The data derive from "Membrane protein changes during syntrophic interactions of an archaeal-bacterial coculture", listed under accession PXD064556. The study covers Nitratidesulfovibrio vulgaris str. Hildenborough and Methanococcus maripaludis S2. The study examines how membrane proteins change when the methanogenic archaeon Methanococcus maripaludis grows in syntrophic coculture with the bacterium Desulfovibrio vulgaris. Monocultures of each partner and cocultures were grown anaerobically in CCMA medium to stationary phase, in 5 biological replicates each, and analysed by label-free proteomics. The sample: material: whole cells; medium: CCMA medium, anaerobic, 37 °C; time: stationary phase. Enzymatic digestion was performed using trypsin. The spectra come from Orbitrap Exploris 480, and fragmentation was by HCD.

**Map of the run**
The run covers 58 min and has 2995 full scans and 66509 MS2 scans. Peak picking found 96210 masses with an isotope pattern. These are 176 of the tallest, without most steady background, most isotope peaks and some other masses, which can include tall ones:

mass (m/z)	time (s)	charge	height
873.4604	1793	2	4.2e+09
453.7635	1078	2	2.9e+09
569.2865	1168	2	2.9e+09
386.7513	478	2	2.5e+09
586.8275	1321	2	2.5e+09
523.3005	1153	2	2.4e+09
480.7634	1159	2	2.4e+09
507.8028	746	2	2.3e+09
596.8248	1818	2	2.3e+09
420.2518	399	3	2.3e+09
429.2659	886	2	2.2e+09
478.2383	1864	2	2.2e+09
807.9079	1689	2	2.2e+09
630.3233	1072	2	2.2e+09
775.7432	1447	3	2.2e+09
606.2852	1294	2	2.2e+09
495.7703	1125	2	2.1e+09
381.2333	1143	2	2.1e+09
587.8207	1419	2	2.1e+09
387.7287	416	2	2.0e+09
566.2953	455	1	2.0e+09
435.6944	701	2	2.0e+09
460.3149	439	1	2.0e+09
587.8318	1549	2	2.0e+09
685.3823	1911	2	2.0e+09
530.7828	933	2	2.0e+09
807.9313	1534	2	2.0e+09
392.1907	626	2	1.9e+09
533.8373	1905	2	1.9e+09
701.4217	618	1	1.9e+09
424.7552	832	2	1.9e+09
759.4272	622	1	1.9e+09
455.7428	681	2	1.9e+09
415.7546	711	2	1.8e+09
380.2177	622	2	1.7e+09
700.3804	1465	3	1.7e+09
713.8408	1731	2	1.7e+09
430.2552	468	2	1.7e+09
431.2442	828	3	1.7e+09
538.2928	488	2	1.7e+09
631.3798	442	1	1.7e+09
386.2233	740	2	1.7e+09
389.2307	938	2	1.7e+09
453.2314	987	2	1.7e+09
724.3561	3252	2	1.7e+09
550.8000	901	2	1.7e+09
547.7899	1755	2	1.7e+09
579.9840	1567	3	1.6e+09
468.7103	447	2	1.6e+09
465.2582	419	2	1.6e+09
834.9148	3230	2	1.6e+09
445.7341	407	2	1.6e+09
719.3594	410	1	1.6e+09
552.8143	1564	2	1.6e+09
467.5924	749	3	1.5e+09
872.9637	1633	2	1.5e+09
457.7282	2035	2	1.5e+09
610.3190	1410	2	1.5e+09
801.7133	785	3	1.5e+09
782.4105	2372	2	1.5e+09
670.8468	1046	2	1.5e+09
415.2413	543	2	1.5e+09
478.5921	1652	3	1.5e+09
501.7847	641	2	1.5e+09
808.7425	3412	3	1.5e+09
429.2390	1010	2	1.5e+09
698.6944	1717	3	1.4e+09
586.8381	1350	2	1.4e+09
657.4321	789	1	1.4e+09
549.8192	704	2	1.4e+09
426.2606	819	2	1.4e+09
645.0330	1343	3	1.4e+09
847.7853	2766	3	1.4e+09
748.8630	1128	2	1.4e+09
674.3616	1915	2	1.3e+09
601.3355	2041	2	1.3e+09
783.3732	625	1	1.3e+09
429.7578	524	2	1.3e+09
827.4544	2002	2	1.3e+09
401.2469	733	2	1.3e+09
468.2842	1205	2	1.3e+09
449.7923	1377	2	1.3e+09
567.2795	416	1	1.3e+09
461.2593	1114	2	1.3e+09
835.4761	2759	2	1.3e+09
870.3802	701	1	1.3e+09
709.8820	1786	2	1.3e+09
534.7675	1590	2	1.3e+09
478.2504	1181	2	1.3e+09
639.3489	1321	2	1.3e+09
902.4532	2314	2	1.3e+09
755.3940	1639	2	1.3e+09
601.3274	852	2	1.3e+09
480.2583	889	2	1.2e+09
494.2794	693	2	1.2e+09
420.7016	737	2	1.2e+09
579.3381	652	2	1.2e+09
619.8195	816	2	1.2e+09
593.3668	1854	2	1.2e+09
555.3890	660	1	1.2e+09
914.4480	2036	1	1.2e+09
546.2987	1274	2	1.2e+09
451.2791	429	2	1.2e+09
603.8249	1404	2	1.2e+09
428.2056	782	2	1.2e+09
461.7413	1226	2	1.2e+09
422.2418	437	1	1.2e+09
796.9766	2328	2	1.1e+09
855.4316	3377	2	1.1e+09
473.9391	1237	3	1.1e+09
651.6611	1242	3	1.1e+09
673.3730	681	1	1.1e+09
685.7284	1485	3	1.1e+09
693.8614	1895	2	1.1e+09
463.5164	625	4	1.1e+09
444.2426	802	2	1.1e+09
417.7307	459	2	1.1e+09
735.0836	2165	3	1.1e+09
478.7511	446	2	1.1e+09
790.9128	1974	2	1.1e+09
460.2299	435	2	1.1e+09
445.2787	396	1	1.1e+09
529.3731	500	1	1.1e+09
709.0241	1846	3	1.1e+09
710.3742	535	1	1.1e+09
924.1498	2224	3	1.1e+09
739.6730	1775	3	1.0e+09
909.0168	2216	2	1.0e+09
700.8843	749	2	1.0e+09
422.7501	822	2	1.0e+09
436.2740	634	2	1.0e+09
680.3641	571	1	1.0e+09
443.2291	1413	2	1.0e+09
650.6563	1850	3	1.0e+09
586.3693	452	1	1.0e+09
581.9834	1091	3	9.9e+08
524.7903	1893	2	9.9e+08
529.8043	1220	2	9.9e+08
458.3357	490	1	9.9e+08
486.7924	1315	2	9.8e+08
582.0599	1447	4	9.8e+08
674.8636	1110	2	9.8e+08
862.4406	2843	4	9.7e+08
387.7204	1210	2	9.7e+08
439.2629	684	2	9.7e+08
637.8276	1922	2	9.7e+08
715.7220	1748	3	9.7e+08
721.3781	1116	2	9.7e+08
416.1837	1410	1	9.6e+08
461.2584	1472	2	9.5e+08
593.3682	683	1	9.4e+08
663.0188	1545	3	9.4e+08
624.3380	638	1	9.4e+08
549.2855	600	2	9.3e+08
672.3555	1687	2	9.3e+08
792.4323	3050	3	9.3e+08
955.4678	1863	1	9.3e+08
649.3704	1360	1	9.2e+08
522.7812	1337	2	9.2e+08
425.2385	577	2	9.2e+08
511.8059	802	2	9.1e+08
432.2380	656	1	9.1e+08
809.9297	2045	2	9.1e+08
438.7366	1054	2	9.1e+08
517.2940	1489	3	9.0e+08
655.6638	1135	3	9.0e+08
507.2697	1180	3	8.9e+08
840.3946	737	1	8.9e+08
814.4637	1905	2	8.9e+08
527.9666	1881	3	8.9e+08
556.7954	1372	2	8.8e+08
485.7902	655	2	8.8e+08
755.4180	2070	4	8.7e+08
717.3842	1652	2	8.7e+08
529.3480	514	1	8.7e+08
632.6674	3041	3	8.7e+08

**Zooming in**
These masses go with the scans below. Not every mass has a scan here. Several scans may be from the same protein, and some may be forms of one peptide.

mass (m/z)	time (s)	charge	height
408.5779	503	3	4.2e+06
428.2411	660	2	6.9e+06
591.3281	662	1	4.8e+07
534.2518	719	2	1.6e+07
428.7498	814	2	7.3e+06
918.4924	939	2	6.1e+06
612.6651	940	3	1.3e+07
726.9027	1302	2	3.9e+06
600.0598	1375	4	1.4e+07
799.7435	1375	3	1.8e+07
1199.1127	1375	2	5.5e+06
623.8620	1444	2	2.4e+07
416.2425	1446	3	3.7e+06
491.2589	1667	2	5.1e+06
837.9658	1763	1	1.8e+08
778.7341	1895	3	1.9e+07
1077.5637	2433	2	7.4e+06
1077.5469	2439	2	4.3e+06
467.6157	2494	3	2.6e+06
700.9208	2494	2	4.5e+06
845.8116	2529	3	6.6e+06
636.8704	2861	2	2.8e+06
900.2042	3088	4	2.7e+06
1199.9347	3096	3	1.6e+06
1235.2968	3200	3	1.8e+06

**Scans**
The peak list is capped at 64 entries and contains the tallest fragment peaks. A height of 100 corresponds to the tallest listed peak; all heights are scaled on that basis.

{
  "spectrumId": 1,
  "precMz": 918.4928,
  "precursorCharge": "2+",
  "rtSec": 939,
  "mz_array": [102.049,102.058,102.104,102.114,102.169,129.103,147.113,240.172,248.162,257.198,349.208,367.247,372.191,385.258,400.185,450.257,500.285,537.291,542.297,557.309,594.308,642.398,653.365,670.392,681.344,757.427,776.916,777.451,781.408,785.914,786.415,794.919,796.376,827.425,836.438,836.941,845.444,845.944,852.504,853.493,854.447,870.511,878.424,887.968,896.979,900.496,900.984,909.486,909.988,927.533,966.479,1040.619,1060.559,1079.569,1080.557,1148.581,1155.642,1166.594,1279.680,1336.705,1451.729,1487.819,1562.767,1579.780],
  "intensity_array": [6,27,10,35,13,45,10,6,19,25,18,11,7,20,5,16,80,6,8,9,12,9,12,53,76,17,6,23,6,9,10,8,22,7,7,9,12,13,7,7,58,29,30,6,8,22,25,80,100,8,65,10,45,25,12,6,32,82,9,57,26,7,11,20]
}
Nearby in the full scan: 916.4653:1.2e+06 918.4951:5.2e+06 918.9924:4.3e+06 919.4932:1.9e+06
Ions assigned: 147.113 y1 +K; 248.162 y2 +T; 349.208 y3 +T; 450.257 y4 +T; 537.291 y5 +S; 594.308 y6 +G; 681.344 y7 +S; 796.376 y8 +D; 966.479 y10 +GL; 1079.569 y11 +L; 1166.594 y12 +S; 1279.680 y13 +I; 1336.705 y14 +G; 1451.729 y15 +D; 1579.780 y16 +Q; 854.447 y17++ +K; 257.198 b2 +KK; 385.258 b3 +Q; 500.285 b4 +D; 557.309 b5 +G; 670.392 b6 +I; 757.427 b7 +S; 870.511 b8 +L; 927.533 b9 +G; 1040.619 b10 +L; 1155.642 b11 +D; 794.919 b16++; 845.444 b17++ +T; 129.103 y1-H2O; 1148.581 y12-H2O; 1562.767 y16-NH3; 240.172 b2-NH3; 367.247 b3-H2O; 653.365 b6-NH3; 852.504 b8-H2O; 785.914 b16-H2O++; 836.438 b17-H2O++; 642.398 a6; 909.486 precursor-H2O++; 909.988 precursor-NH3++; 372.191 internal-KQD; 786.415 b16-H2O++ iso1; 836.941 b17-H2O++ iso1; 845.944 b17++ iso1
Plausible peptides:
1) KKQDGISLGLDSGSTTTK | almost certain

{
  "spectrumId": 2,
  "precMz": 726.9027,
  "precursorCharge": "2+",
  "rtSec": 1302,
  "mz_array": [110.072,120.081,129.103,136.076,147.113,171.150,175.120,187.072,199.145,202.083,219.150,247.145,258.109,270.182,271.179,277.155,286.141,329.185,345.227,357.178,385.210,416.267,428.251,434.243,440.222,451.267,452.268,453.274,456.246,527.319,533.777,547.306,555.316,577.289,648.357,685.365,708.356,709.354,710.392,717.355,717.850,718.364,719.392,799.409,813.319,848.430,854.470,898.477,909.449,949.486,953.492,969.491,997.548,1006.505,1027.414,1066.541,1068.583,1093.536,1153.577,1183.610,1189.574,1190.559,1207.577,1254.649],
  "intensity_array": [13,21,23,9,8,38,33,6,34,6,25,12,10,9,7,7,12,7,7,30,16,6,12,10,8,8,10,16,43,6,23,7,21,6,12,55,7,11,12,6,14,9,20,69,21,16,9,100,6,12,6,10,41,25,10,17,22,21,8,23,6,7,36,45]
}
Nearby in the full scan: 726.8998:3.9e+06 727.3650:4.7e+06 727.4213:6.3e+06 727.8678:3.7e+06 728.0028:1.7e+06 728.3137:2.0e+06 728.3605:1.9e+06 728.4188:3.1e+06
Ions assigned: 175.120 y1 +R; 345.227 y3 +VA; 685.365 y6 +PQD; 799.409 y7 +N; 898.477 y8 +V; 997.548 y9 +V; 1068.583 y10 +A; 1183.610 y11 +D; 1254.649 y12 +A; 199.145 b2 +VV; 270.182 b3 +A; 385.210 b4 +D; 456.246 b5 +A; 555.316 b6 +V; 171.150 a2; 428.251 a5; 527.319 a6; 187.072 internal-AD; 258.109 internal-ADA; 286.141 internal-VAD; 357.178 internal-VADA
Plausible peptides:
1) VVADAVVNPQDVAR | almost certain
Probably mixed in: FVNSGTEATMGAIR [z=2] - 247.145 b2; 547.306 y5; 648.357 y6; 719.392 y7; 848.430 y8; 949.486 y9; 1006.505 y10; 1093.536 y11; 1207.577 y12

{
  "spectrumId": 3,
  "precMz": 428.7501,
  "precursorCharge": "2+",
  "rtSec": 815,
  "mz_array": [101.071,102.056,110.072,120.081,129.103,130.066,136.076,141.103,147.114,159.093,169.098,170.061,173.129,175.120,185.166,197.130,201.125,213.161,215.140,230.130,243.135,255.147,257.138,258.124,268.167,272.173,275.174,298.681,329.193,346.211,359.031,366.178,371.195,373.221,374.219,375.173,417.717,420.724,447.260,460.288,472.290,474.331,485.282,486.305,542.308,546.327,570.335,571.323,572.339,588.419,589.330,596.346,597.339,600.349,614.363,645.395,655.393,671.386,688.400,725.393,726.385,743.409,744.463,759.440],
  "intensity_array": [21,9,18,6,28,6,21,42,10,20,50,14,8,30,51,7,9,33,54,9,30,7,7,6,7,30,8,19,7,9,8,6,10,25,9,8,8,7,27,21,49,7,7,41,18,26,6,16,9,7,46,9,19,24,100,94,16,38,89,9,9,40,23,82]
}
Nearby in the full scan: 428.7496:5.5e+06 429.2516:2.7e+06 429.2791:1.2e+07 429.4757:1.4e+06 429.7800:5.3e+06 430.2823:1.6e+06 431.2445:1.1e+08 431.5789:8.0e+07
Ions assigned: 175.120 y1 +R; 272.173 y2 +P; 373.221 y3 +T; 486.305 y4 +L; 614.363 y5 +Q; 743.409 y6 +E; 243.135 b2 +LE; 371.195 b3 +Q; 255.147 y2-NH3; 597.339 y5-NH3; 298.681 y5-H2O++; 725.393 y6-H2O; 726.385 y6-NH3; 215.140 a2; 101.071 imm Q; 102.056 imm E
Plausible peptides:
1) LEQLTPR | almost certain
Probably mixed in: IVVVTAGAK [z=2] - 147.114 y1; 213.161 b2; 275.174 y3; 346.211 y4; 447.260 y5; 546.327 y6; 645.395 y7; 744.463 y8

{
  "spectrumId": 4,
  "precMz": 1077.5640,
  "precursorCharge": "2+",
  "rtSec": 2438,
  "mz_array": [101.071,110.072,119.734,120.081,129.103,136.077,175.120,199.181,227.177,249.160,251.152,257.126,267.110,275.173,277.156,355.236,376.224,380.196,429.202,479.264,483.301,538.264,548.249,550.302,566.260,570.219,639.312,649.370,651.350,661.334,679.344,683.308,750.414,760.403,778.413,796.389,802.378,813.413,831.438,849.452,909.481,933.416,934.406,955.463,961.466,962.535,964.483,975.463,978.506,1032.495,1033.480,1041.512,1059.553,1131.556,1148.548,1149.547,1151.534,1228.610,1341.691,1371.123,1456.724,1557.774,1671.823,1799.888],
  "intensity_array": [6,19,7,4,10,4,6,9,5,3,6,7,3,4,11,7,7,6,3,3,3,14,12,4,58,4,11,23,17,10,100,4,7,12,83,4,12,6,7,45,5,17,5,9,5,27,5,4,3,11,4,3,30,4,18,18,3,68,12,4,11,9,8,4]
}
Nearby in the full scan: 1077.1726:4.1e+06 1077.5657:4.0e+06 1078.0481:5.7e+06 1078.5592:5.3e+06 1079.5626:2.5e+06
Ions assigned: 175.120 y1 +R; 639.312 y5; 802.378 y6 +Y; 933.416 y7 +M; 1032.495 y8 +V; 1131.556 y9 +V; 1228.610 y10 +P; 1341.691 y11 +L; 1456.724 y12 +D; 1557.774 y13 +T; 1671.823 y14 +N; 1799.888 y15 +Q; 964.483 y16++ +Q; 227.177 b2 +LI; 355.236 b3 +Q; 483.301 b4 +Q; 813.413 b7 +NTD; 955.463 y16-H2O++; 796.389 b7-NH3; 909.481 b8-NH3; 199.181 a2; 101.071 imm Q; 120.081 imm F; 136.077 imm Y
Plausible peptides:
1) LIQQNTDLPVVMYSFTER | highly likely

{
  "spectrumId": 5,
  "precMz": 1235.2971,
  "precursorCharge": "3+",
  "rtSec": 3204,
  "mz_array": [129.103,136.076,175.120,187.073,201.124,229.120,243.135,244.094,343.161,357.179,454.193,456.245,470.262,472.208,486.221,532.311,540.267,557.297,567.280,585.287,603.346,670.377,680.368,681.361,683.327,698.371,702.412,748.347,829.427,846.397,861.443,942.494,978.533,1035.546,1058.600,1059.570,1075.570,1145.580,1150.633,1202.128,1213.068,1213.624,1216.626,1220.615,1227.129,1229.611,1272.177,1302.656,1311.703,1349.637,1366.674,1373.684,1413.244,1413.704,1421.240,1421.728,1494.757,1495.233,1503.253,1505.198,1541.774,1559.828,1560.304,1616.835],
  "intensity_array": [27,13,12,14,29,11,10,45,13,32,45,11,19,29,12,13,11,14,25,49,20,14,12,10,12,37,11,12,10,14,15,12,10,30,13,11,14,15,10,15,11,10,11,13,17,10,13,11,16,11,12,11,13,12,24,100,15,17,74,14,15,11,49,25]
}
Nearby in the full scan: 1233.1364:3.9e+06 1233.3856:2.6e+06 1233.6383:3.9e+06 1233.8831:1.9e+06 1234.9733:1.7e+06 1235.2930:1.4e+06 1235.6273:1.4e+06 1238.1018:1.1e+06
Ions assigned: 532.311 y5; 603.346 y6 +A; 702.412 y7 +V; 978.533 y9 +FE; 1035.546 y10 +G; 1311.703 y12 +YL; 1541.774 y14 +N[Deamidated]D; 942.494 y17++ +DKV; 1421.728 y25++; 1503.253 y26++ +Y; 229.120 b2 +EV; 343.161 b4 +GG; 472.208 b5 +E; 585.287 b6 +L; 698.371 b7 +I; 861.443 b8 +Y; 129.103 y1-H2O; 1494.757 y26-NH3++; 454.193 b5-H2O; 567.280 b6-H2O; 680.368 b7-H2O; 201.124 a2; 557.297 a6; 670.377 a7; 187.073 internal-GE; 243.135 internal-EL; 244.094 internal-GGE; 357.179 internal-GGEL; 683.327 internal-PEVDLE; 136.076 imm Y
Plausible peptides:
1) EVGGELIYPEVDLEYIDKVN[Deamidated]DYLGFEVASANLK with an M+1 precursor | highly likely

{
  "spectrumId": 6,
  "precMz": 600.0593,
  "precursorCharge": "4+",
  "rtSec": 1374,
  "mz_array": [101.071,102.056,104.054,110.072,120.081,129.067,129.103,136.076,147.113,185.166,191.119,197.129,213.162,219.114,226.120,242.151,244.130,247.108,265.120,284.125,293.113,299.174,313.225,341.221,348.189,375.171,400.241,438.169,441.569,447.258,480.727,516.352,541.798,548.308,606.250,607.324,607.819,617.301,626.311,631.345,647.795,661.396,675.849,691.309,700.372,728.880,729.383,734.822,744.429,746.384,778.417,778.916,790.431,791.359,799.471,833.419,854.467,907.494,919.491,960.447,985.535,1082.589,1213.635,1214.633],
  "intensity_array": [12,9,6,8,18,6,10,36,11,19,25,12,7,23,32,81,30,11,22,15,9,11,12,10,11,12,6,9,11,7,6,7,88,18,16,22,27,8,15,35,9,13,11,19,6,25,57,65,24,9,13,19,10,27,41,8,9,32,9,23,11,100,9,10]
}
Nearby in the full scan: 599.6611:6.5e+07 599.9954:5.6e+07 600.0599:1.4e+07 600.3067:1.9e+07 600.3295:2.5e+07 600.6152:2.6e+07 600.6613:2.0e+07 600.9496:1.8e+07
Ions assigned: 147.113 y1 +K; 348.189 y3 +NS; 447.258 y4 +V; 548.308 y5 +T; 661.396 y6 +L; 790.431 y7 +E; 919.491 y8 +E; 626.311 b11++; 675.849 b12++ +V; 617.301 b16+++; 129.103 y1-H2O; 778.417 y14-H2O++; 778.916 y14-NH3++; 101.071 imm Q; 102.056 imm E; 110.072 imm H; 136.076 imm Y
Plausible peptides:
1) HTLGDHYKADLVQEELTVNSK | highly likely

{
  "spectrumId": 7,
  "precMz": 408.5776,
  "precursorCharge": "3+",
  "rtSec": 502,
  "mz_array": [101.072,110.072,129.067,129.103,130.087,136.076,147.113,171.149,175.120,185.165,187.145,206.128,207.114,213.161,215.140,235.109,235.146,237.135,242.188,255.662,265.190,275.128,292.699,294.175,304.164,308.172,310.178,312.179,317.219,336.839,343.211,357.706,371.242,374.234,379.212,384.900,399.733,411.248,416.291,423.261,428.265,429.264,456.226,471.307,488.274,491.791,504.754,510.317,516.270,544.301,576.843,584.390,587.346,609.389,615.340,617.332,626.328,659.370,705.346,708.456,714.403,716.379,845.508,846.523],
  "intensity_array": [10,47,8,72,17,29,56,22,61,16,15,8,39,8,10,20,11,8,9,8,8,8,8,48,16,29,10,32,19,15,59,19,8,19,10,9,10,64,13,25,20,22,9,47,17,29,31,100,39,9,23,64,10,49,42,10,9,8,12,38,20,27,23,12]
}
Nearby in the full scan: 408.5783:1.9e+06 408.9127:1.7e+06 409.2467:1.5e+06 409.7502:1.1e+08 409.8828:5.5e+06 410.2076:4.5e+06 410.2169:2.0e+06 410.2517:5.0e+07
Ions assigned: 175.120 y1 +R; 312.179 y2 +H; 411.248 y3 +V; 206.128 y3++; 510.317 y4 +V; 255.662 y4++; 609.389 y5 +V; 708.456 y6 +V; 845.508 y7 +H; 423.261 y7++; 491.791 y8++ +H; 576.843 y10++ +GL; 384.900 y10+++; 129.067 b2 +AG; 379.212 b4 +LH; 516.270 b5 +H; 615.340 b6 +V; 308.172 b6++; 714.403 b7 +V; 357.706 b7++; 101.072 a2; 488.274 a5; 587.346 a6; 237.135 internal-HV; 275.128 internal-HH; 110.072 imm H
Plausible peptides:
1) AGLHHVVVVHR | almost certain

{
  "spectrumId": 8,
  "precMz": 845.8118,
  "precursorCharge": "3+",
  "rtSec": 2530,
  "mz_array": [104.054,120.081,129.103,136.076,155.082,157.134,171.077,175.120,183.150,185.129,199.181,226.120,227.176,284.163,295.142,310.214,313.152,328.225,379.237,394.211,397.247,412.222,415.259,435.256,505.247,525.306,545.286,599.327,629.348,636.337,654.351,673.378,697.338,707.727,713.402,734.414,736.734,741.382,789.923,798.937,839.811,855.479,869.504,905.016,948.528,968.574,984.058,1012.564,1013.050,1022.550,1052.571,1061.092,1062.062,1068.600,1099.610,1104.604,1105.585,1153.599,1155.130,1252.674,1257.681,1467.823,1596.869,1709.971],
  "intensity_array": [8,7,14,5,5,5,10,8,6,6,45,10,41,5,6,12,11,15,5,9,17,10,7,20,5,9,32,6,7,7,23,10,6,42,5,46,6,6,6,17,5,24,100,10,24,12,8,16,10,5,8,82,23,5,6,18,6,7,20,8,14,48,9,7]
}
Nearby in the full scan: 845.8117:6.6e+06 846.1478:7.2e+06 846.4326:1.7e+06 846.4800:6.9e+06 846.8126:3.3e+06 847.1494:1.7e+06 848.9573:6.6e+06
Ions assigned: 175.120 y1 +R; 545.286 y4 +PWS; 673.378 y5 +K; 869.504 y7 +PV; 435.256 y7++; 968.574 y8 +V; 1099.610 y9 +M; 1257.681 y11 +TG; 629.348 y11++; 1467.823 y13 +PL; 734.414 y13++; 1596.869 y14 +E; 798.937 y14++; 855.479 y15++ +L; 905.016 y16++ +V; 948.528 y17++ +S; 984.058 y18++ +A; 1012.564 y19++ +G; 1061.092 y20++ +P; 1104.604 y21++ +S; 736.734 y21+++; 1155.130 y22++ +T; 227.176 b2 +LL; 328.225 b3 +T; 415.259 b4 +S; 1068.600 b11; 789.923 y14-H2O++; 1052.571 y20-NH3++; 310.214 b3-H2O; 397.247 b4-H2O; 199.181 a2; 839.811 precursor-H2O+++; 155.082 internal-PG; 226.120 internal-PGA; 313.152 internal-SPGA; 412.222 internal-PGASV; 525.306 internal-PGASVL; 599.327 internal-PLTGMV; 104.054 imm M
Plausible peptides:
1) LLTSPGASVLEPLTGMVPVKPWSR | almost certain

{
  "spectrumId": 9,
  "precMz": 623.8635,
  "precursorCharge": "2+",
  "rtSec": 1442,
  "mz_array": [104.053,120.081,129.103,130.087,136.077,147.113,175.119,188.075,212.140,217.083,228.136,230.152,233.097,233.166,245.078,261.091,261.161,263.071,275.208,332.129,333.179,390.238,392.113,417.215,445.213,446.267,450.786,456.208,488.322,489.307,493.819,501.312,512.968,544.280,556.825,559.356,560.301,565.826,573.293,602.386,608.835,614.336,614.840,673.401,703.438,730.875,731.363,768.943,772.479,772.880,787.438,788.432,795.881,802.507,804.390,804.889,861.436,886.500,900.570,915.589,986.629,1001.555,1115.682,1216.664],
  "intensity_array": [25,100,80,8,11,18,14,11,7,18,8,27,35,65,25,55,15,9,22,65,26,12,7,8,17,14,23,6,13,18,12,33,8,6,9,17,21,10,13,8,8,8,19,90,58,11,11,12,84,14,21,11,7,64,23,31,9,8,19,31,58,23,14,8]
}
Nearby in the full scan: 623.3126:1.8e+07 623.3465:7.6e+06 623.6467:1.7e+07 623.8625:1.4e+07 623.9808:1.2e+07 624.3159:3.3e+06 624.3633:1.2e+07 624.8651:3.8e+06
Ions assigned: 147.113 y1 +K; 275.208 y2 +K; 390.238 y3 +D; 489.307 y4 +V; 602.386 y5 +I; 703.438 y6 +T; 802.507 y7 +V; 915.589 y8 +L; 986.629 y9 +A; 493.819 y9++; 1115.682 y10 +E; 261.091 b2 +ME; 332.129 b3 +A; 445.213 b4 +L; 544.280 b5 +V; 129.103 y1-H2O; 130.087 y1-NH3; 233.097 a2; 417.215 a4; 104.053 imm M
Plausible peptides:
1) MEALVTIVDKK | almost certain
Probably mixed in: FLM[Oxidation]DESKDVNINIGEK [z=3] - 261.161 b2; 333.179 y3; 787.438 y7; 886.500 y8; 1216.664 y11

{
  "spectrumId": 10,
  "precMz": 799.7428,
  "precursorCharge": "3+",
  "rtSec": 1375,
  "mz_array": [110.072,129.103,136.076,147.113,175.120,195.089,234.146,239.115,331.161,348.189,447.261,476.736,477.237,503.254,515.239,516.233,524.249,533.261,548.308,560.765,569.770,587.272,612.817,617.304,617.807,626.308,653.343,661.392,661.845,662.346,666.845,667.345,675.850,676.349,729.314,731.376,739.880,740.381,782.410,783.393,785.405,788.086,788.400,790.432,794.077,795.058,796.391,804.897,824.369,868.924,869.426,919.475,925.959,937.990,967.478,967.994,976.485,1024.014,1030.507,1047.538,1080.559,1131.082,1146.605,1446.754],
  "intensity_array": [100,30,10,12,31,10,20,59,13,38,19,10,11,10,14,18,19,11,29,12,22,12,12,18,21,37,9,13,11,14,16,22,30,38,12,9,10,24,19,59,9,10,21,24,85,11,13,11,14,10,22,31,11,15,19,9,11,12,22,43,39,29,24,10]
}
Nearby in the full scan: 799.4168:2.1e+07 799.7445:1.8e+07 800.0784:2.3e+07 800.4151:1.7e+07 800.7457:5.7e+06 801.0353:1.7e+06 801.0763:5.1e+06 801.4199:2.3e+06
Same neutral mass as scan 6, at another charge and at about the same time. Recurring here: that scan's b12++, y1, y3, y4, y5, y6, y7 and y8.
Ions assigned: 147.113 y1 +K; 234.146 y2 +S; 348.189 y3 +N; 447.261 y4 +V; 548.308 y5 +T; 661.392 y6 +L; 790.432 y7 +E; 919.475 y8 +E; 1047.538 y9 +Q; 1146.605 y10 +V; 239.115 b2 +HT; 524.249 b5 +LGD; 331.161 b6++ +H; 824.369 b7 +Y; 476.736 b8++ +K; 569.770 b10++ +AD; 626.308 b11++ +L; 675.850 b12++ +V; 739.880 b13++ +Q; 868.924 b15++ +EE; 129.103 y1-H2O; 1030.507 y9-NH3; 503.254 b9-H2O++; 560.765 b10-H2O++; 617.304 b11-H2O++; 617.807 b11-NH3++; 666.845 b12-H2O++; 967.478 b17-NH3++; 794.077 precursor-NH3+++; 110.072 imm H; 136.076 imm Y; 477.237 b8++ iso1; 667.345 b12-H2O++ iso1; 676.349 b12++ iso1
Plausible peptides:
1) HTLGDHYKADLVQEELTVNSK | almost certain

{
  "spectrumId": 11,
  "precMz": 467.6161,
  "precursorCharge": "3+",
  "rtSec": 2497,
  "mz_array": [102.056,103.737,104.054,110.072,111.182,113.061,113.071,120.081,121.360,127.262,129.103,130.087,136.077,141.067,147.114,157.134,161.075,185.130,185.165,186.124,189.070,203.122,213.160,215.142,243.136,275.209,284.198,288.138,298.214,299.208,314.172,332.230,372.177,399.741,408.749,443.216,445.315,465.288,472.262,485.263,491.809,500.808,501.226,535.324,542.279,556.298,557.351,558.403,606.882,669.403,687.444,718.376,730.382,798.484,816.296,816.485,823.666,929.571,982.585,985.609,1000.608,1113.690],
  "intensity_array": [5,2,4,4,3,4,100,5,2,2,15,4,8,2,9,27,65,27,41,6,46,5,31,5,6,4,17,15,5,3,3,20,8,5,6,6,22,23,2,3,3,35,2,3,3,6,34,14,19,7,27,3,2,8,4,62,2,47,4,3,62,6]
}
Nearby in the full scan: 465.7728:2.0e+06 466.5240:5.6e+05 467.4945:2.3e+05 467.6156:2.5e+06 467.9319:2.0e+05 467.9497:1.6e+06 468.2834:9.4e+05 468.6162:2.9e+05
Ions assigned: 147.114 y1 +K; 275.209 y2 +K; 332.230 y3 +G; 445.315 y4 +L; 558.403 y5 +I; 687.444 y6 +E; 816.485 y7 +E; 408.749 y7++; 929.571 y8 +L; 465.288 y8++; 1000.608 y9 +A; 500.808 y9++; 1113.690 y10 +L; 557.351 y10++; 606.882 y11++ +V; 189.070 b2 +GM; 288.138 b3 +V; 472.262 b5 +LA; 129.103 y1-H2O; 130.087 y1-NH3; 798.484 y7-H2O; 399.741 y7-H2O++; 161.075 a2; 157.134 internal-LA-CO; 185.130 internal-LA; 185.165 internal-VL-CO; 186.124 internal-GK; 213.160 internal-VL; 215.142 internal-LE-CO; 243.136 internal-LE; 284.198 internal-VLA; 298.214 internal-LAL; 299.208 internal-LGK; 314.172 internal-ALE; 372.177 internal-LEE; 443.216 internal-ALEE; 485.263 internal-LEEI; 102.056 imm E; 104.054 imm M
Plausible peptides:
1) GMVLALEEILGKK | almost certain

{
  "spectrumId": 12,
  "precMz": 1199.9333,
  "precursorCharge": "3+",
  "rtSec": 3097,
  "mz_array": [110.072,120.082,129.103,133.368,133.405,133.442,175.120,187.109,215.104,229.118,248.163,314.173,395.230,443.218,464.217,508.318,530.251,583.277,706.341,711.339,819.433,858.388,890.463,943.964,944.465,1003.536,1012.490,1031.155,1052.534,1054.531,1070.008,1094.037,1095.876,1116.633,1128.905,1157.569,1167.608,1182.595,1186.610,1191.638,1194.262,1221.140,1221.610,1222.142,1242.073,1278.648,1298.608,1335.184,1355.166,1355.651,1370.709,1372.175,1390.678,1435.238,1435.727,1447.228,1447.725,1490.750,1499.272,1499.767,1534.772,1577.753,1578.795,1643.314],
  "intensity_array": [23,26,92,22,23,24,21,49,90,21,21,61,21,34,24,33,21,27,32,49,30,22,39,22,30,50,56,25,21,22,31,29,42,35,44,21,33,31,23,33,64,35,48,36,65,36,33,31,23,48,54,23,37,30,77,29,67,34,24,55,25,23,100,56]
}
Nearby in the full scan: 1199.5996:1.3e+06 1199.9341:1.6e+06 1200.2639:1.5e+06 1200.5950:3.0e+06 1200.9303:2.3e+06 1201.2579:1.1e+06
Ions assigned: 175.120 y1 +R; 711.339 y7; 1054.531 y10 +ETI; 1167.608 y11 +I; 706.341 y13++ +ED; 215.104 b2 +DV; 314.173 b3 +V; 443.218 b4 +E; 530.251 b5 +S; 858.388 b8 +AQE; 583.277 b6-H2O; 1435.238 b27-NH3++; 187.109 a2
Plausible peptides:
1) DVVESAQEALDAALKESGLKMEDIETIGTTGYGR with an M+1 precursor | highly likely

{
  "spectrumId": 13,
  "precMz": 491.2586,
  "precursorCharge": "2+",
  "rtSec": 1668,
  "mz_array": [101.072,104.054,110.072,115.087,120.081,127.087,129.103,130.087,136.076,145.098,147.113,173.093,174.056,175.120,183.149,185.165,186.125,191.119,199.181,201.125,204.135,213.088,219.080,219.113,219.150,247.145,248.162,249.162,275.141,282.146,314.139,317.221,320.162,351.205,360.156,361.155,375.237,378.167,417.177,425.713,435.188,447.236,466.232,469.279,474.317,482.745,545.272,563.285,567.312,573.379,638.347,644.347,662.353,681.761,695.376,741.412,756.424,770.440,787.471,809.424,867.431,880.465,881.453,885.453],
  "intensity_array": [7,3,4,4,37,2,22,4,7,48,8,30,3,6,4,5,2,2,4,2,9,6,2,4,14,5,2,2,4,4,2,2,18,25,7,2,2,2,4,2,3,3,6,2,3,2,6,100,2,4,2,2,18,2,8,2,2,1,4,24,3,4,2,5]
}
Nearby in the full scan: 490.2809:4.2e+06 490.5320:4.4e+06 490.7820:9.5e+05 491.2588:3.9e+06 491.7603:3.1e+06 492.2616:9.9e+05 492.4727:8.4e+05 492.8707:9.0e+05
Ions assigned: 147.113 y1 +K; 204.135 y2 +G; 351.205 y3 +F; 466.232 y4 +D; 563.285 y5 +P; 282.146 y5++; 662.353 y6 +V; 809.424 y7 +F; 880.465 y8 +A; 173.093 b2 +TA; 320.162 b3 +F; 129.103 y1-H2O; 130.087 y1-NH3; 186.125 y2-H2O; 545.272 y5-H2O; 644.347 y6-H2O; 145.098 a2; 482.745 precursor-NH3++; 191.119 internal-AF-CO; 213.088 internal-PD; 219.113 internal-AF; 219.150 internal-FV-CO; 247.145 internal-FV; 360.156 internal-PDF; 417.177 internal-PDFG; 120.081 imm F
Plausible peptides:
1) TAFVPDFGK | almost certain

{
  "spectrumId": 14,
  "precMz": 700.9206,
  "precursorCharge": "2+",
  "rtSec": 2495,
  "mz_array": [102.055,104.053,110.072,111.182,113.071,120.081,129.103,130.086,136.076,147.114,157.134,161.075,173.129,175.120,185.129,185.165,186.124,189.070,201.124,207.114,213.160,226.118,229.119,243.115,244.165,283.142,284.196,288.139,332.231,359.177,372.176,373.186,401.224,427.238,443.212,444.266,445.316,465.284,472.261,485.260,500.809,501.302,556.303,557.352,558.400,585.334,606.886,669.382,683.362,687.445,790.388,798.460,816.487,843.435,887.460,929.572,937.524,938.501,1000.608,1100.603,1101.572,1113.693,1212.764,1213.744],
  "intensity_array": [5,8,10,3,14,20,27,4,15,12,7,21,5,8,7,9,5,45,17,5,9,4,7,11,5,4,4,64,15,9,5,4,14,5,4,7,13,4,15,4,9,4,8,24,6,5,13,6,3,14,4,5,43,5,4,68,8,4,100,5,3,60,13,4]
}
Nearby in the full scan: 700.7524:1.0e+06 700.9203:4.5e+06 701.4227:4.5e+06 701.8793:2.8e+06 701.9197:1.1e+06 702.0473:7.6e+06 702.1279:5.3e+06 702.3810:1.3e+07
The same neutral mass as scan 11, in a different charge state and at about the same time. The peaks in common include scan 11's y7, y8, y8++, y9, y9++, y10, y10++ and y11++.
Ions assigned: 147.114 y1 +K; 332.231 y3 +GK; 445.316 y4 +L; 558.400 y5 +I; 687.445 y6 +E; 816.487 y7 +E; 929.572 y8 +L; 465.284 y8++; 1000.608 y9 +A; 500.809 y9++; 1113.693 y10 +L; 557.352 y10++; 1212.764 y11 +V; 606.886 y11++; 189.070 b2 +GM; 288.139 b3 +V; 401.224 b4 +L; 472.261 b5 +A; 843.435 b8 +LEE; 129.103 y1-H2O; 130.086 y1-NH3; 938.501 b9-H2O; 161.075 a2; 444.266 a5; 157.134 internal-LA-CO; 185.129 internal-LA; 185.165 internal-VL-CO; 186.124 internal-GK; 213.160 internal-VL; 284.196 internal-VLA; 372.176 internal-LEE; 443.212 internal-ALEE; 485.260 internal-LEEI; 102.055 imm E; 104.053 imm M
Plausible peptides:
1) GMVLALEEILGKK | almost certain

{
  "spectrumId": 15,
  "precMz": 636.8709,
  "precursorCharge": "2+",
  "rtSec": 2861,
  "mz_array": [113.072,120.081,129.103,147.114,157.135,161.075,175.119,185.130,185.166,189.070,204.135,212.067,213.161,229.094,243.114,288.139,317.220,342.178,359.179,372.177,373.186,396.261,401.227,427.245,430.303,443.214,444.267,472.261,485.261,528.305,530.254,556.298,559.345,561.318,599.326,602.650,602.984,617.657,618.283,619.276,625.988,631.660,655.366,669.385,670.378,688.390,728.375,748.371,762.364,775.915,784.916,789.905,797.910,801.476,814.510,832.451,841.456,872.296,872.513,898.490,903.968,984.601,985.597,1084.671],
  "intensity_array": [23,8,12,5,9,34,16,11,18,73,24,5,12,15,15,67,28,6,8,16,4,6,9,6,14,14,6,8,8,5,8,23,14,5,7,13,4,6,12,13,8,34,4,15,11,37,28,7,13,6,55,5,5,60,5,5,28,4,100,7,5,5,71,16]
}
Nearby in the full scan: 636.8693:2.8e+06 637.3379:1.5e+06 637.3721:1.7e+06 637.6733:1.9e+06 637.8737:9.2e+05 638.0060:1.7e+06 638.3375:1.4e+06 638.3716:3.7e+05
Relative to scan 11, this peptide measures about 128.10 Da lighter. Shared peaks include scan 11's b2, b3, b5 and y1. Moved by the same mass: scan 11's y3 to 204.135 (y2 here), y4 to 317.220 (y3 here), y5 to 430.303 (y4 here), y6 to 559.345 (y5 here), y7 to 688.390 (y6 here).
Ions assigned: 147.114 y1 +K; 204.135 y2 +G; 317.220 y3 +L; 430.303 y4 +I; 559.345 y5 +E; 688.390 y6 +E; 801.476 y7 +L; 872.513 y8 +A; 985.597 y9 +L; 1084.671 y10 +V; 189.070 b2 +GM; 288.139 b3 +V; 401.227 b4 +L; 472.261 b5 +A; 129.103 y1-H2O; 670.378 y6-H2O; 161.075 a2; 444.267 a5; 157.135 internal-LA-CO; 185.130 internal-LA; 185.166 internal-VL-CO; 213.161 internal-VL; 372.177 internal-LEE; 443.214 internal-ALEE; 485.261 internal-LEEI
Plausible peptides:
1) GMVLALEEILGK | almost certain

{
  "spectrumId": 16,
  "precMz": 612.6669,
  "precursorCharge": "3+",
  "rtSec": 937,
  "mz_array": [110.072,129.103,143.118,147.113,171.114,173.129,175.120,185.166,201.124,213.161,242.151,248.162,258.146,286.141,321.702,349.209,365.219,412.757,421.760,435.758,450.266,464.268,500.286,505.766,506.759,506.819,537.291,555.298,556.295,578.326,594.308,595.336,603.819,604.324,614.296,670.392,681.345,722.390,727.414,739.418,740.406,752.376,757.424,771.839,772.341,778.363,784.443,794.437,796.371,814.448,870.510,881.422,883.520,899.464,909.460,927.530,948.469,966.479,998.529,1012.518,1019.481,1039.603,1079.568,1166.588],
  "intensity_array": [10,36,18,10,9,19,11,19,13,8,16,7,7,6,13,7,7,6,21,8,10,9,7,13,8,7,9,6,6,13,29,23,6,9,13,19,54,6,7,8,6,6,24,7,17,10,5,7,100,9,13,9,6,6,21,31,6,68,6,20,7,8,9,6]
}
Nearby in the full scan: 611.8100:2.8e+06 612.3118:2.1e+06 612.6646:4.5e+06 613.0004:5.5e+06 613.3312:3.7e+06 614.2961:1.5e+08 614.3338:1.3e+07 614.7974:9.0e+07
The same neutral mass as scan 1, at another charge and at about the same time. The peaks in common include scan 1's y3, y5, y6, y7, y8, y10, y11 and y12.
Ions assigned: 147.113 y1 +K; 248.162 y2 +T; 349.209 y3 +T; 537.291 y5 +ST; 594.308 y6 +G; 681.345 y7 +S; 796.371 y8 +D; 909.460 y9 +L; 966.479 y10 +G; 1079.568 y11 +L; 1166.588 y12 +S; 129.103 b2++ +KK; 500.286 b4 +QD; 670.392 b6 +GI; 757.424 b7 +S; 870.510 b8 +L; 435.758 b8++; 927.530 b9 +G; 464.268 b9++; 578.326 b11++ +LD; 778.363 y8-H2O; 948.469 y10-H2O; 739.418 b7-H2O; 143.118 internal-GI-CO; 171.114 internal-GI; 173.129 internal-IS-CO; 201.124 internal-IS; 258.146 internal-GIS; 286.141 internal-DGI
Plausible peptides:
1) KKQDGISLGLDSGSTTTK | almost certain

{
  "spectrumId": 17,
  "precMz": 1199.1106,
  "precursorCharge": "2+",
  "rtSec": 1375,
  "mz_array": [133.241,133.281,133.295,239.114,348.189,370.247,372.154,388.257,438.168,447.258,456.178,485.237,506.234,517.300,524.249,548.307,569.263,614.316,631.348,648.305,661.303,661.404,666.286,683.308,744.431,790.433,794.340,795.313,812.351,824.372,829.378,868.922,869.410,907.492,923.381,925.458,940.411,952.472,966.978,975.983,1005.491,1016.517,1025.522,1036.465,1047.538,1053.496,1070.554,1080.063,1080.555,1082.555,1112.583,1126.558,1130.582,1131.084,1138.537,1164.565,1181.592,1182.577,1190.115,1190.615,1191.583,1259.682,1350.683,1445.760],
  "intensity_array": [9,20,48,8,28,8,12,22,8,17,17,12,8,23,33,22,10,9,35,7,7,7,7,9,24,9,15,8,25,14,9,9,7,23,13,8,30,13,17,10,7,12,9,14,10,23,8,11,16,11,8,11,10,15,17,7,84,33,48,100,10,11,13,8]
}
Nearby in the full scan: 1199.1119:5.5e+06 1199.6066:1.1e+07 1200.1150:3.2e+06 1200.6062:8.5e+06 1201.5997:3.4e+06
The same neutral mass as scan 10, in a different charge state and at about the same time. The peaks in common include that scan's b5, b7, b15++, y3, y4, y5, y7 and y9.
Ions assigned: 348.189 y3 +NSK; 447.258 y4 +V; 548.307 y5 +T; 790.433 y7 +EL; 1047.538 y9 +QE; 1259.682 y11 +LV; 1445.760 y13 +AD; 1080.063 y19++; 1130.582 y20++ +T; 239.114 b2 +HT; 524.249 b5 +LGD; 661.303 b6 +H; 824.372 b7 +Y; 952.472 b8 +K; 1138.537 b10 +AD; 1350.683 b12 +LV; 868.922 b15++ +QEE; 925.458 b16++ +L; 975.983 b17++ +T; 1025.522 b18++ +V; 1082.555 b19++ +N; 506.234 b5-H2O; 1005.491 b9-H2O; 966.978 b17-H2O++; 1016.517 b18-H2O++; 1190.115 precursor-H2O++; 1190.615 precursor-NH3++; 1131.084 y20++ iso1
Plausible peptides:
1) HTLGDHYKADLVQEELTVNSK | almost certain

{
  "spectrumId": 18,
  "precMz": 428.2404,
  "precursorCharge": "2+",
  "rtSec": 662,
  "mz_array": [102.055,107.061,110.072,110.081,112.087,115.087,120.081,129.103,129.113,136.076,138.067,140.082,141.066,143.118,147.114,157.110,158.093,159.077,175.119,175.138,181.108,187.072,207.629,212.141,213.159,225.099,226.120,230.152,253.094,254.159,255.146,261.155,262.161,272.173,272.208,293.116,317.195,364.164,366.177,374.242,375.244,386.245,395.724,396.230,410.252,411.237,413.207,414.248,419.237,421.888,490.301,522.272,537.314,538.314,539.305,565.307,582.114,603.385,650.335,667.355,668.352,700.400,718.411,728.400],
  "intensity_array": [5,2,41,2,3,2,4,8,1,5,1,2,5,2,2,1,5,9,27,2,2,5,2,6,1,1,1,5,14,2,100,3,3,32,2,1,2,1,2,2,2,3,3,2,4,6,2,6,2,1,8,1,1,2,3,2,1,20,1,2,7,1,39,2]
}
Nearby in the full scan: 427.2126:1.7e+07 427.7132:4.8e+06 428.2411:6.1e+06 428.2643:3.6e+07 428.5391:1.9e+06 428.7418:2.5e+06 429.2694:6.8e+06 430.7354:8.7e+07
Ions assigned: 175.119 y1 +R; 490.301 y4 +TTL; 603.385 y5 +I; 718.411 y6 +D; 253.094 b2 +HD; 366.177 b3 +I; 157.110 y1-H2O; 158.093 y1-NH3; 700.400 y6-H2O; 225.099 a2; 419.237 precursor-H2O++; 110.072 imm H; 112.087 imm R-NH3; 129.113 imm R
Plausible peptides:
1) HDITTLR | almost certain

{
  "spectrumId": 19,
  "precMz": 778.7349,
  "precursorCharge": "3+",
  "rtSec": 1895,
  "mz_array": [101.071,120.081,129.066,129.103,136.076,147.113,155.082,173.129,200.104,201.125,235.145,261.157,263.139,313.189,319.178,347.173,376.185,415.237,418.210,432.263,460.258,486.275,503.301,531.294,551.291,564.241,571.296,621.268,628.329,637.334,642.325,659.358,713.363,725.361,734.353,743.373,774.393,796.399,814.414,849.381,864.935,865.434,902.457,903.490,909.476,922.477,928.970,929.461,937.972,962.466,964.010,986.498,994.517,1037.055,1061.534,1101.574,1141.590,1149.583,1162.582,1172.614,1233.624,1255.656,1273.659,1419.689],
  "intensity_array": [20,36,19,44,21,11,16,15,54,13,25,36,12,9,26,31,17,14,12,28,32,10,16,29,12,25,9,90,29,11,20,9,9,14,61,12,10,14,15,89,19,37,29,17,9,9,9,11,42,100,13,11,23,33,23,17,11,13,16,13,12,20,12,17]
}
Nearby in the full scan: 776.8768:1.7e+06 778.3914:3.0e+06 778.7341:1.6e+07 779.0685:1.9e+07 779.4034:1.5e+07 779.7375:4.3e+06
Ions assigned: 147.113 y1 +K; 261.157 y2 +N; 376.185 y3 +D; 621.268 y6 +GGM; 734.353 y7 +I; 849.381 y8 +D; 962.466 y9 +I; 1061.534 y10 +V; 1162.582 y11 +T; 1233.624 y12 +A; 1419.689 y14 +GE; 774.393 y15++ +K; 902.457 y18++ +GAQ; 937.972 y19++ +A; 994.517 y20++ +L; 129.066 b2 +GA; 200.104 b3 +A; 347.173 b4 +F; 460.258 b5 +L; 531.294 b6 +A; 659.358 b8 +GA; 1101.574 b12; 551.291 b12++; 1172.614 b13 +A; 1273.659 b14 +T; 637.334 b14++; 129.103 y1-H2O; 864.935 y17-H2O++; 865.434 y17-NH3++; 928.970 y19-H2O++; 929.461 y19-NH3++; 1255.656 b14-H2O; 628.329 b14-H2O++; 101.071 a2; 319.178 a4; 432.263 a5; 503.301 a6; 173.129 internal-TV-CO; 201.125 internal-TV; 313.189 internal-LAGA; 120.081 imm F
Plausible peptides:
1) GAAFLAGAQKGEATVIDIGGMDNK | almost certain

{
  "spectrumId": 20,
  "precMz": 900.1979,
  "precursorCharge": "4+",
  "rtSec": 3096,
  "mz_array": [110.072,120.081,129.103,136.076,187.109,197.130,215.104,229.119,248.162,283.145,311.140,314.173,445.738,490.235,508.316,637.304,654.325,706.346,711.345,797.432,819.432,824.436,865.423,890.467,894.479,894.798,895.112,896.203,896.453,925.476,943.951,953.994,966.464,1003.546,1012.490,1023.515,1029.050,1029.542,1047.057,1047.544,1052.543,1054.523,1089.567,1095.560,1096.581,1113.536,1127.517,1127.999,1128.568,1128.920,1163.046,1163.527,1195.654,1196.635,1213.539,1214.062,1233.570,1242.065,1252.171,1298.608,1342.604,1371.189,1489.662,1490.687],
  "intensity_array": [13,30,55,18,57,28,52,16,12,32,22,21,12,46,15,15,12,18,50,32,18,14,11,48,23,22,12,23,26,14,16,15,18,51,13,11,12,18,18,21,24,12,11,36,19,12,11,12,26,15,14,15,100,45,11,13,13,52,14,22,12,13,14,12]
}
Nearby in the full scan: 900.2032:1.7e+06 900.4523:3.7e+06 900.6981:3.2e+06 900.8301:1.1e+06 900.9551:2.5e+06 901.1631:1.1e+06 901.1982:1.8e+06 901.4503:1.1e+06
Ions assigned: 654.325 y6; 711.345 y7 +G; 824.436 y8 +I; 925.476 y9 +T; 1054.523 y10 +E; 706.346 y13++ +EDI; 215.104 b2 +DV; 314.173 b3 +V; 637.304 y6-NH3; 187.109 a2; 136.076 imm Y
Plausible peptides:
1) DVVESAQEALDAALKESGLKMEDIETIGTTGYGR with an M+1 precursor | less likely
2) DVVESAQ[Deamidated]EALDAALKESGLKMEDIETIGTTGYGR | less likely
A deamidated peptide is hard to tell from a heavier isotope of the unmodified one.

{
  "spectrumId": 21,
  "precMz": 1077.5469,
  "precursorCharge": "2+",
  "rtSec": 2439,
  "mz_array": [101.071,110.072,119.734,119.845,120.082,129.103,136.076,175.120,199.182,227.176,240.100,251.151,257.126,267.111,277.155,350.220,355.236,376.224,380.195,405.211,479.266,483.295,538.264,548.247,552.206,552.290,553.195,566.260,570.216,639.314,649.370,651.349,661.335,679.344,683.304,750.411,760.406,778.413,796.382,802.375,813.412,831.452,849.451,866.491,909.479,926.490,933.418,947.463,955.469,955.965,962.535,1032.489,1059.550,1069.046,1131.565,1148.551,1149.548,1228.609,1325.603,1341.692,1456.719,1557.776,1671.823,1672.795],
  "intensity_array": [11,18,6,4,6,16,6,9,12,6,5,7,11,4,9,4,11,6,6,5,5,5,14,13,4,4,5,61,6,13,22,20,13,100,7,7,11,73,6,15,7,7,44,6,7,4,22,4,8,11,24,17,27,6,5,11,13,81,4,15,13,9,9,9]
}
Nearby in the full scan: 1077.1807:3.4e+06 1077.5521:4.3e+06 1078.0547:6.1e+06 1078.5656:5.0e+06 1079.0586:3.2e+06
Same precursor as scan 4 and at about the same time. The peaks in common include scan 4's y7, y8, y9, y10, y11, y12, y13 and y14.
Ions assigned: 175.120 y1 +R; 405.211 y3 +TE; 639.314 y5 +SF; 802.375 y6 +Y; 933.418 y7 +M; 1032.489 y8 +V; 1131.565 y9 +V; 1228.609 y10 +P; 1341.692 y11 +L; 1456.719 y12 +D; 1557.776 y13 +T; 1671.823 y14 +N; 227.176 b2 +LI; 355.236 b3 +Q; 483.295 b4 +Q; 813.412 b7 +NTD; 926.490 b8 +L; 955.469 y16-H2O++; 796.382 b7-NH3; 909.479 b8-NH3; 199.182 a2; 1069.046 precursor-NH3++; 101.071 imm Q; 120.082 imm F; 136.076 imm Y; 955.965 y16-H2O++ iso1
Plausible peptides:
1) LIQQNTDLPVVMYSFTER | highly likely

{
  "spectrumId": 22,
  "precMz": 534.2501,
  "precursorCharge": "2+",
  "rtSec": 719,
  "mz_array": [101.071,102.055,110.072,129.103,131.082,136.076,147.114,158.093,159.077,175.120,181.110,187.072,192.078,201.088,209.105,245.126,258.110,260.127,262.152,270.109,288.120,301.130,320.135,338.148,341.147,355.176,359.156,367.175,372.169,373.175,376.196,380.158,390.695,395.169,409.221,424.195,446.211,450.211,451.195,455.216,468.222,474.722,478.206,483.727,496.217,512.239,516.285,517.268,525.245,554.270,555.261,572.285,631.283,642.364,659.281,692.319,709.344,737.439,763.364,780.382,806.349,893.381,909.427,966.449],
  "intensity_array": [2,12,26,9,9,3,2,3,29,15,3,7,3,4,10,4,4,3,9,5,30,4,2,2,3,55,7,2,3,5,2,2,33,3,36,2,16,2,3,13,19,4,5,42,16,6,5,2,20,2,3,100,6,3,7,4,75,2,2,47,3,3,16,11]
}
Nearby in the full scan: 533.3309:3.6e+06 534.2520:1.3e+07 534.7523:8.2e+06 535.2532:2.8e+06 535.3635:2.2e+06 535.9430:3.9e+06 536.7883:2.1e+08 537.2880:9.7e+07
Ions assigned: 175.120 y1 +R; 262.152 y2 +S; 409.221 y3 +F; 572.285 y4 +Y; 709.344 y5 +H; 355.176 y5++; 780.382 y6 +A; 390.695 y6++; 909.427 y7 +E; 455.216 y7++; 966.449 y8 +G; 483.727 y8++; 159.077 b2 +TG; 288.120 b3 +E; 359.156 b4 +A; 496.217 b5 +H; 659.281 b6 +Y; 806.349 b7 +F; 893.381 b8 +S; 158.093 y1-NH3; 245.126 y2-NH3; 554.270 y4-H2O; 555.261 y4-NH3; 692.319 y5-NH3; 446.211 y7-H2O++; 474.722 y8-H2O++; 270.109 b3-H2O; 341.147 b4-H2O; 478.206 b5-H2O; 131.082 a2; 260.127 a3; 468.222 a5; 631.283 a6; 525.245 precursor-H2O++; 181.110 internal-AH-CO; 187.072 internal-GE; 201.088 internal-EA; 209.105 internal-AH; 258.110 internal-GEA; 301.130 internal-HY; 320.135 internal-EAH-H2O; 338.148 internal-EAH; 372.169 internal-AHY; 395.169 internal-GEAH; 102.055 imm E; 110.072 imm H; 136.076 imm Y
Plausible peptides:
1) TGEAHYFSR | almost certain

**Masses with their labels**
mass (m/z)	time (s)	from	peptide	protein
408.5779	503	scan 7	AGLHHVVVVHR	acs
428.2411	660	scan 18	HDITTLR	acs
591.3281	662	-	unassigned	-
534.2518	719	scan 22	TGEAHYFSR	hisI
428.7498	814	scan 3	LEQLTPR	Flagellar biosynthesis protein FlhF, putative (Q726C2)
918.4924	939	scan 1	KKQDGISLGLDSGSTTTK	2-hydroxyglutaryl-CoA dehydratase (Component A) related protein (Q6LZL6)
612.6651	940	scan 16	KKQDGISLGLDSGSTTTK	2-hydroxyglutaryl-CoA dehydratase (Component A) related protein (Q6LZL6)
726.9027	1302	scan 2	VVADAVVNPQDVAR	acs
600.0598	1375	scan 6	HTLGDHYKADLVQEELTVNSK	2-hydroxyglutaryl-CoA dehydratase (Component A) related protein (Q6LZL6)
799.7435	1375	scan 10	HTLGDHYKADLVQEELTVNSK	2-hydroxyglutaryl-CoA dehydratase (Component A) related protein (Q6LZL6)
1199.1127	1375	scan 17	HTLGDHYKADLVQEELTVNSK	2-hydroxyglutaryl-CoA dehydratase (Component A) related protein (Q6LZL6)
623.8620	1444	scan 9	MEALVTIVDKK	2-hydroxyglutaryl-CoA dehydratase (Component A) related protein (Q6LZL6)
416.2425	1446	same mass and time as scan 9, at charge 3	MEALVTIVDKK	2-hydroxyglutaryl-CoA dehydratase (Component A) related protein (Q6LZL6)
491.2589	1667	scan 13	TAFVPDFGK	hisI
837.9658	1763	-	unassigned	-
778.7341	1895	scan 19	GAAFLAGAQKGEATVIDIGGMDNK	2-hydroxyglutaryl-CoA dehydratase (Component A) related protein (Q6LZL6)
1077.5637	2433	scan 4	LIQQNTDLPVVMYSFTER	2-hydroxyglutaryl-CoA dehydratase (Component A) related protein (Q6LZL6)
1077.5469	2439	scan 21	LIQQNTDLPVVMYSFTER	2-hydroxyglutaryl-CoA dehydratase (Component A) related protein (Q6LZL6)
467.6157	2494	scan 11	GMVLALEEILGKK	2-hydroxyglutaryl-CoA dehydratase (Component A) related protein (Q6LZL6)
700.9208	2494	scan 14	GMVLALEEILGKK	2-hydroxyglutaryl-CoA dehydratase (Component A) related protein (Q6LZL6)
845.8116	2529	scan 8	LLTSPGASVLEPLTGMVPVKPWSR	Flagellar biosynthesis protein FlhF, putative (Q726C2)
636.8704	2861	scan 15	GMVLALEEILGK	2-hydroxyglutaryl-CoA dehydratase (Component A) related protein (Q6LZL6)
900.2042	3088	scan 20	DVVESAQEALDAALKESGLKMEDIETIGTTGYGR with an M+1 precursor (only a guess)	2-hydroxyglutaryl-CoA dehydratase (Component A) related protein (Q6LZL6), if the peptide is right
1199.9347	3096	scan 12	DVVESAQEALDAALKESGLKMEDIETIGTTGYGR with an M+1 precursor	2-hydroxyglutaryl-CoA dehydratase (Component A) related protein (Q6LZL6)
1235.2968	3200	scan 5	EVGGELIYPEVDLEYIDKVN[Deamidated]DYLGFEVASANLK with an M+1 precursor	2-hydroxyglutaryl-CoA dehydratase (Component A) related protein (Q6LZL6)

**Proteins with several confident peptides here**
- Scans 1, 4, 5, 6, 9, 10, 11, 12, 14, 15, 16, 17, 19 and 21: 9 peptides of 2-hydroxyglutaryl-CoA dehydratase (Component A) related protein (MMP0608, Q6LZL6, Methanococcus maripaludis). These scans cover residues 27-59, 99-116, 126-136, 142-159, 178-256 and 372-384 of its 411 residues. Scan 20 may belong here too.
- Scans 2, 7 and 18: 3 peptides of Acetate--CoA ligase (acs, Q72E31, Nitratidesulfovibrio vulgaris). These scans cover residues 24-37, 223-233 and 386-392 of its 648 residues.
- Scans 3 and 8: 2 peptides of Flagellar biosynthesis protein FlhF, putative (DVU_3231, Q726C2, Nitratidesulfovibrio vulgaris). These scans cover residues 100-106 and 131-154 of its 365 residues.
- Scans 13 and 22: 2 peptides of Phosphoribosyl-AMP cyclohydrolase (hisI, P62386, Nitratidesulfovibrio vulgaris). These scans cover residues 2-10 and 44-52 of its 126 residues.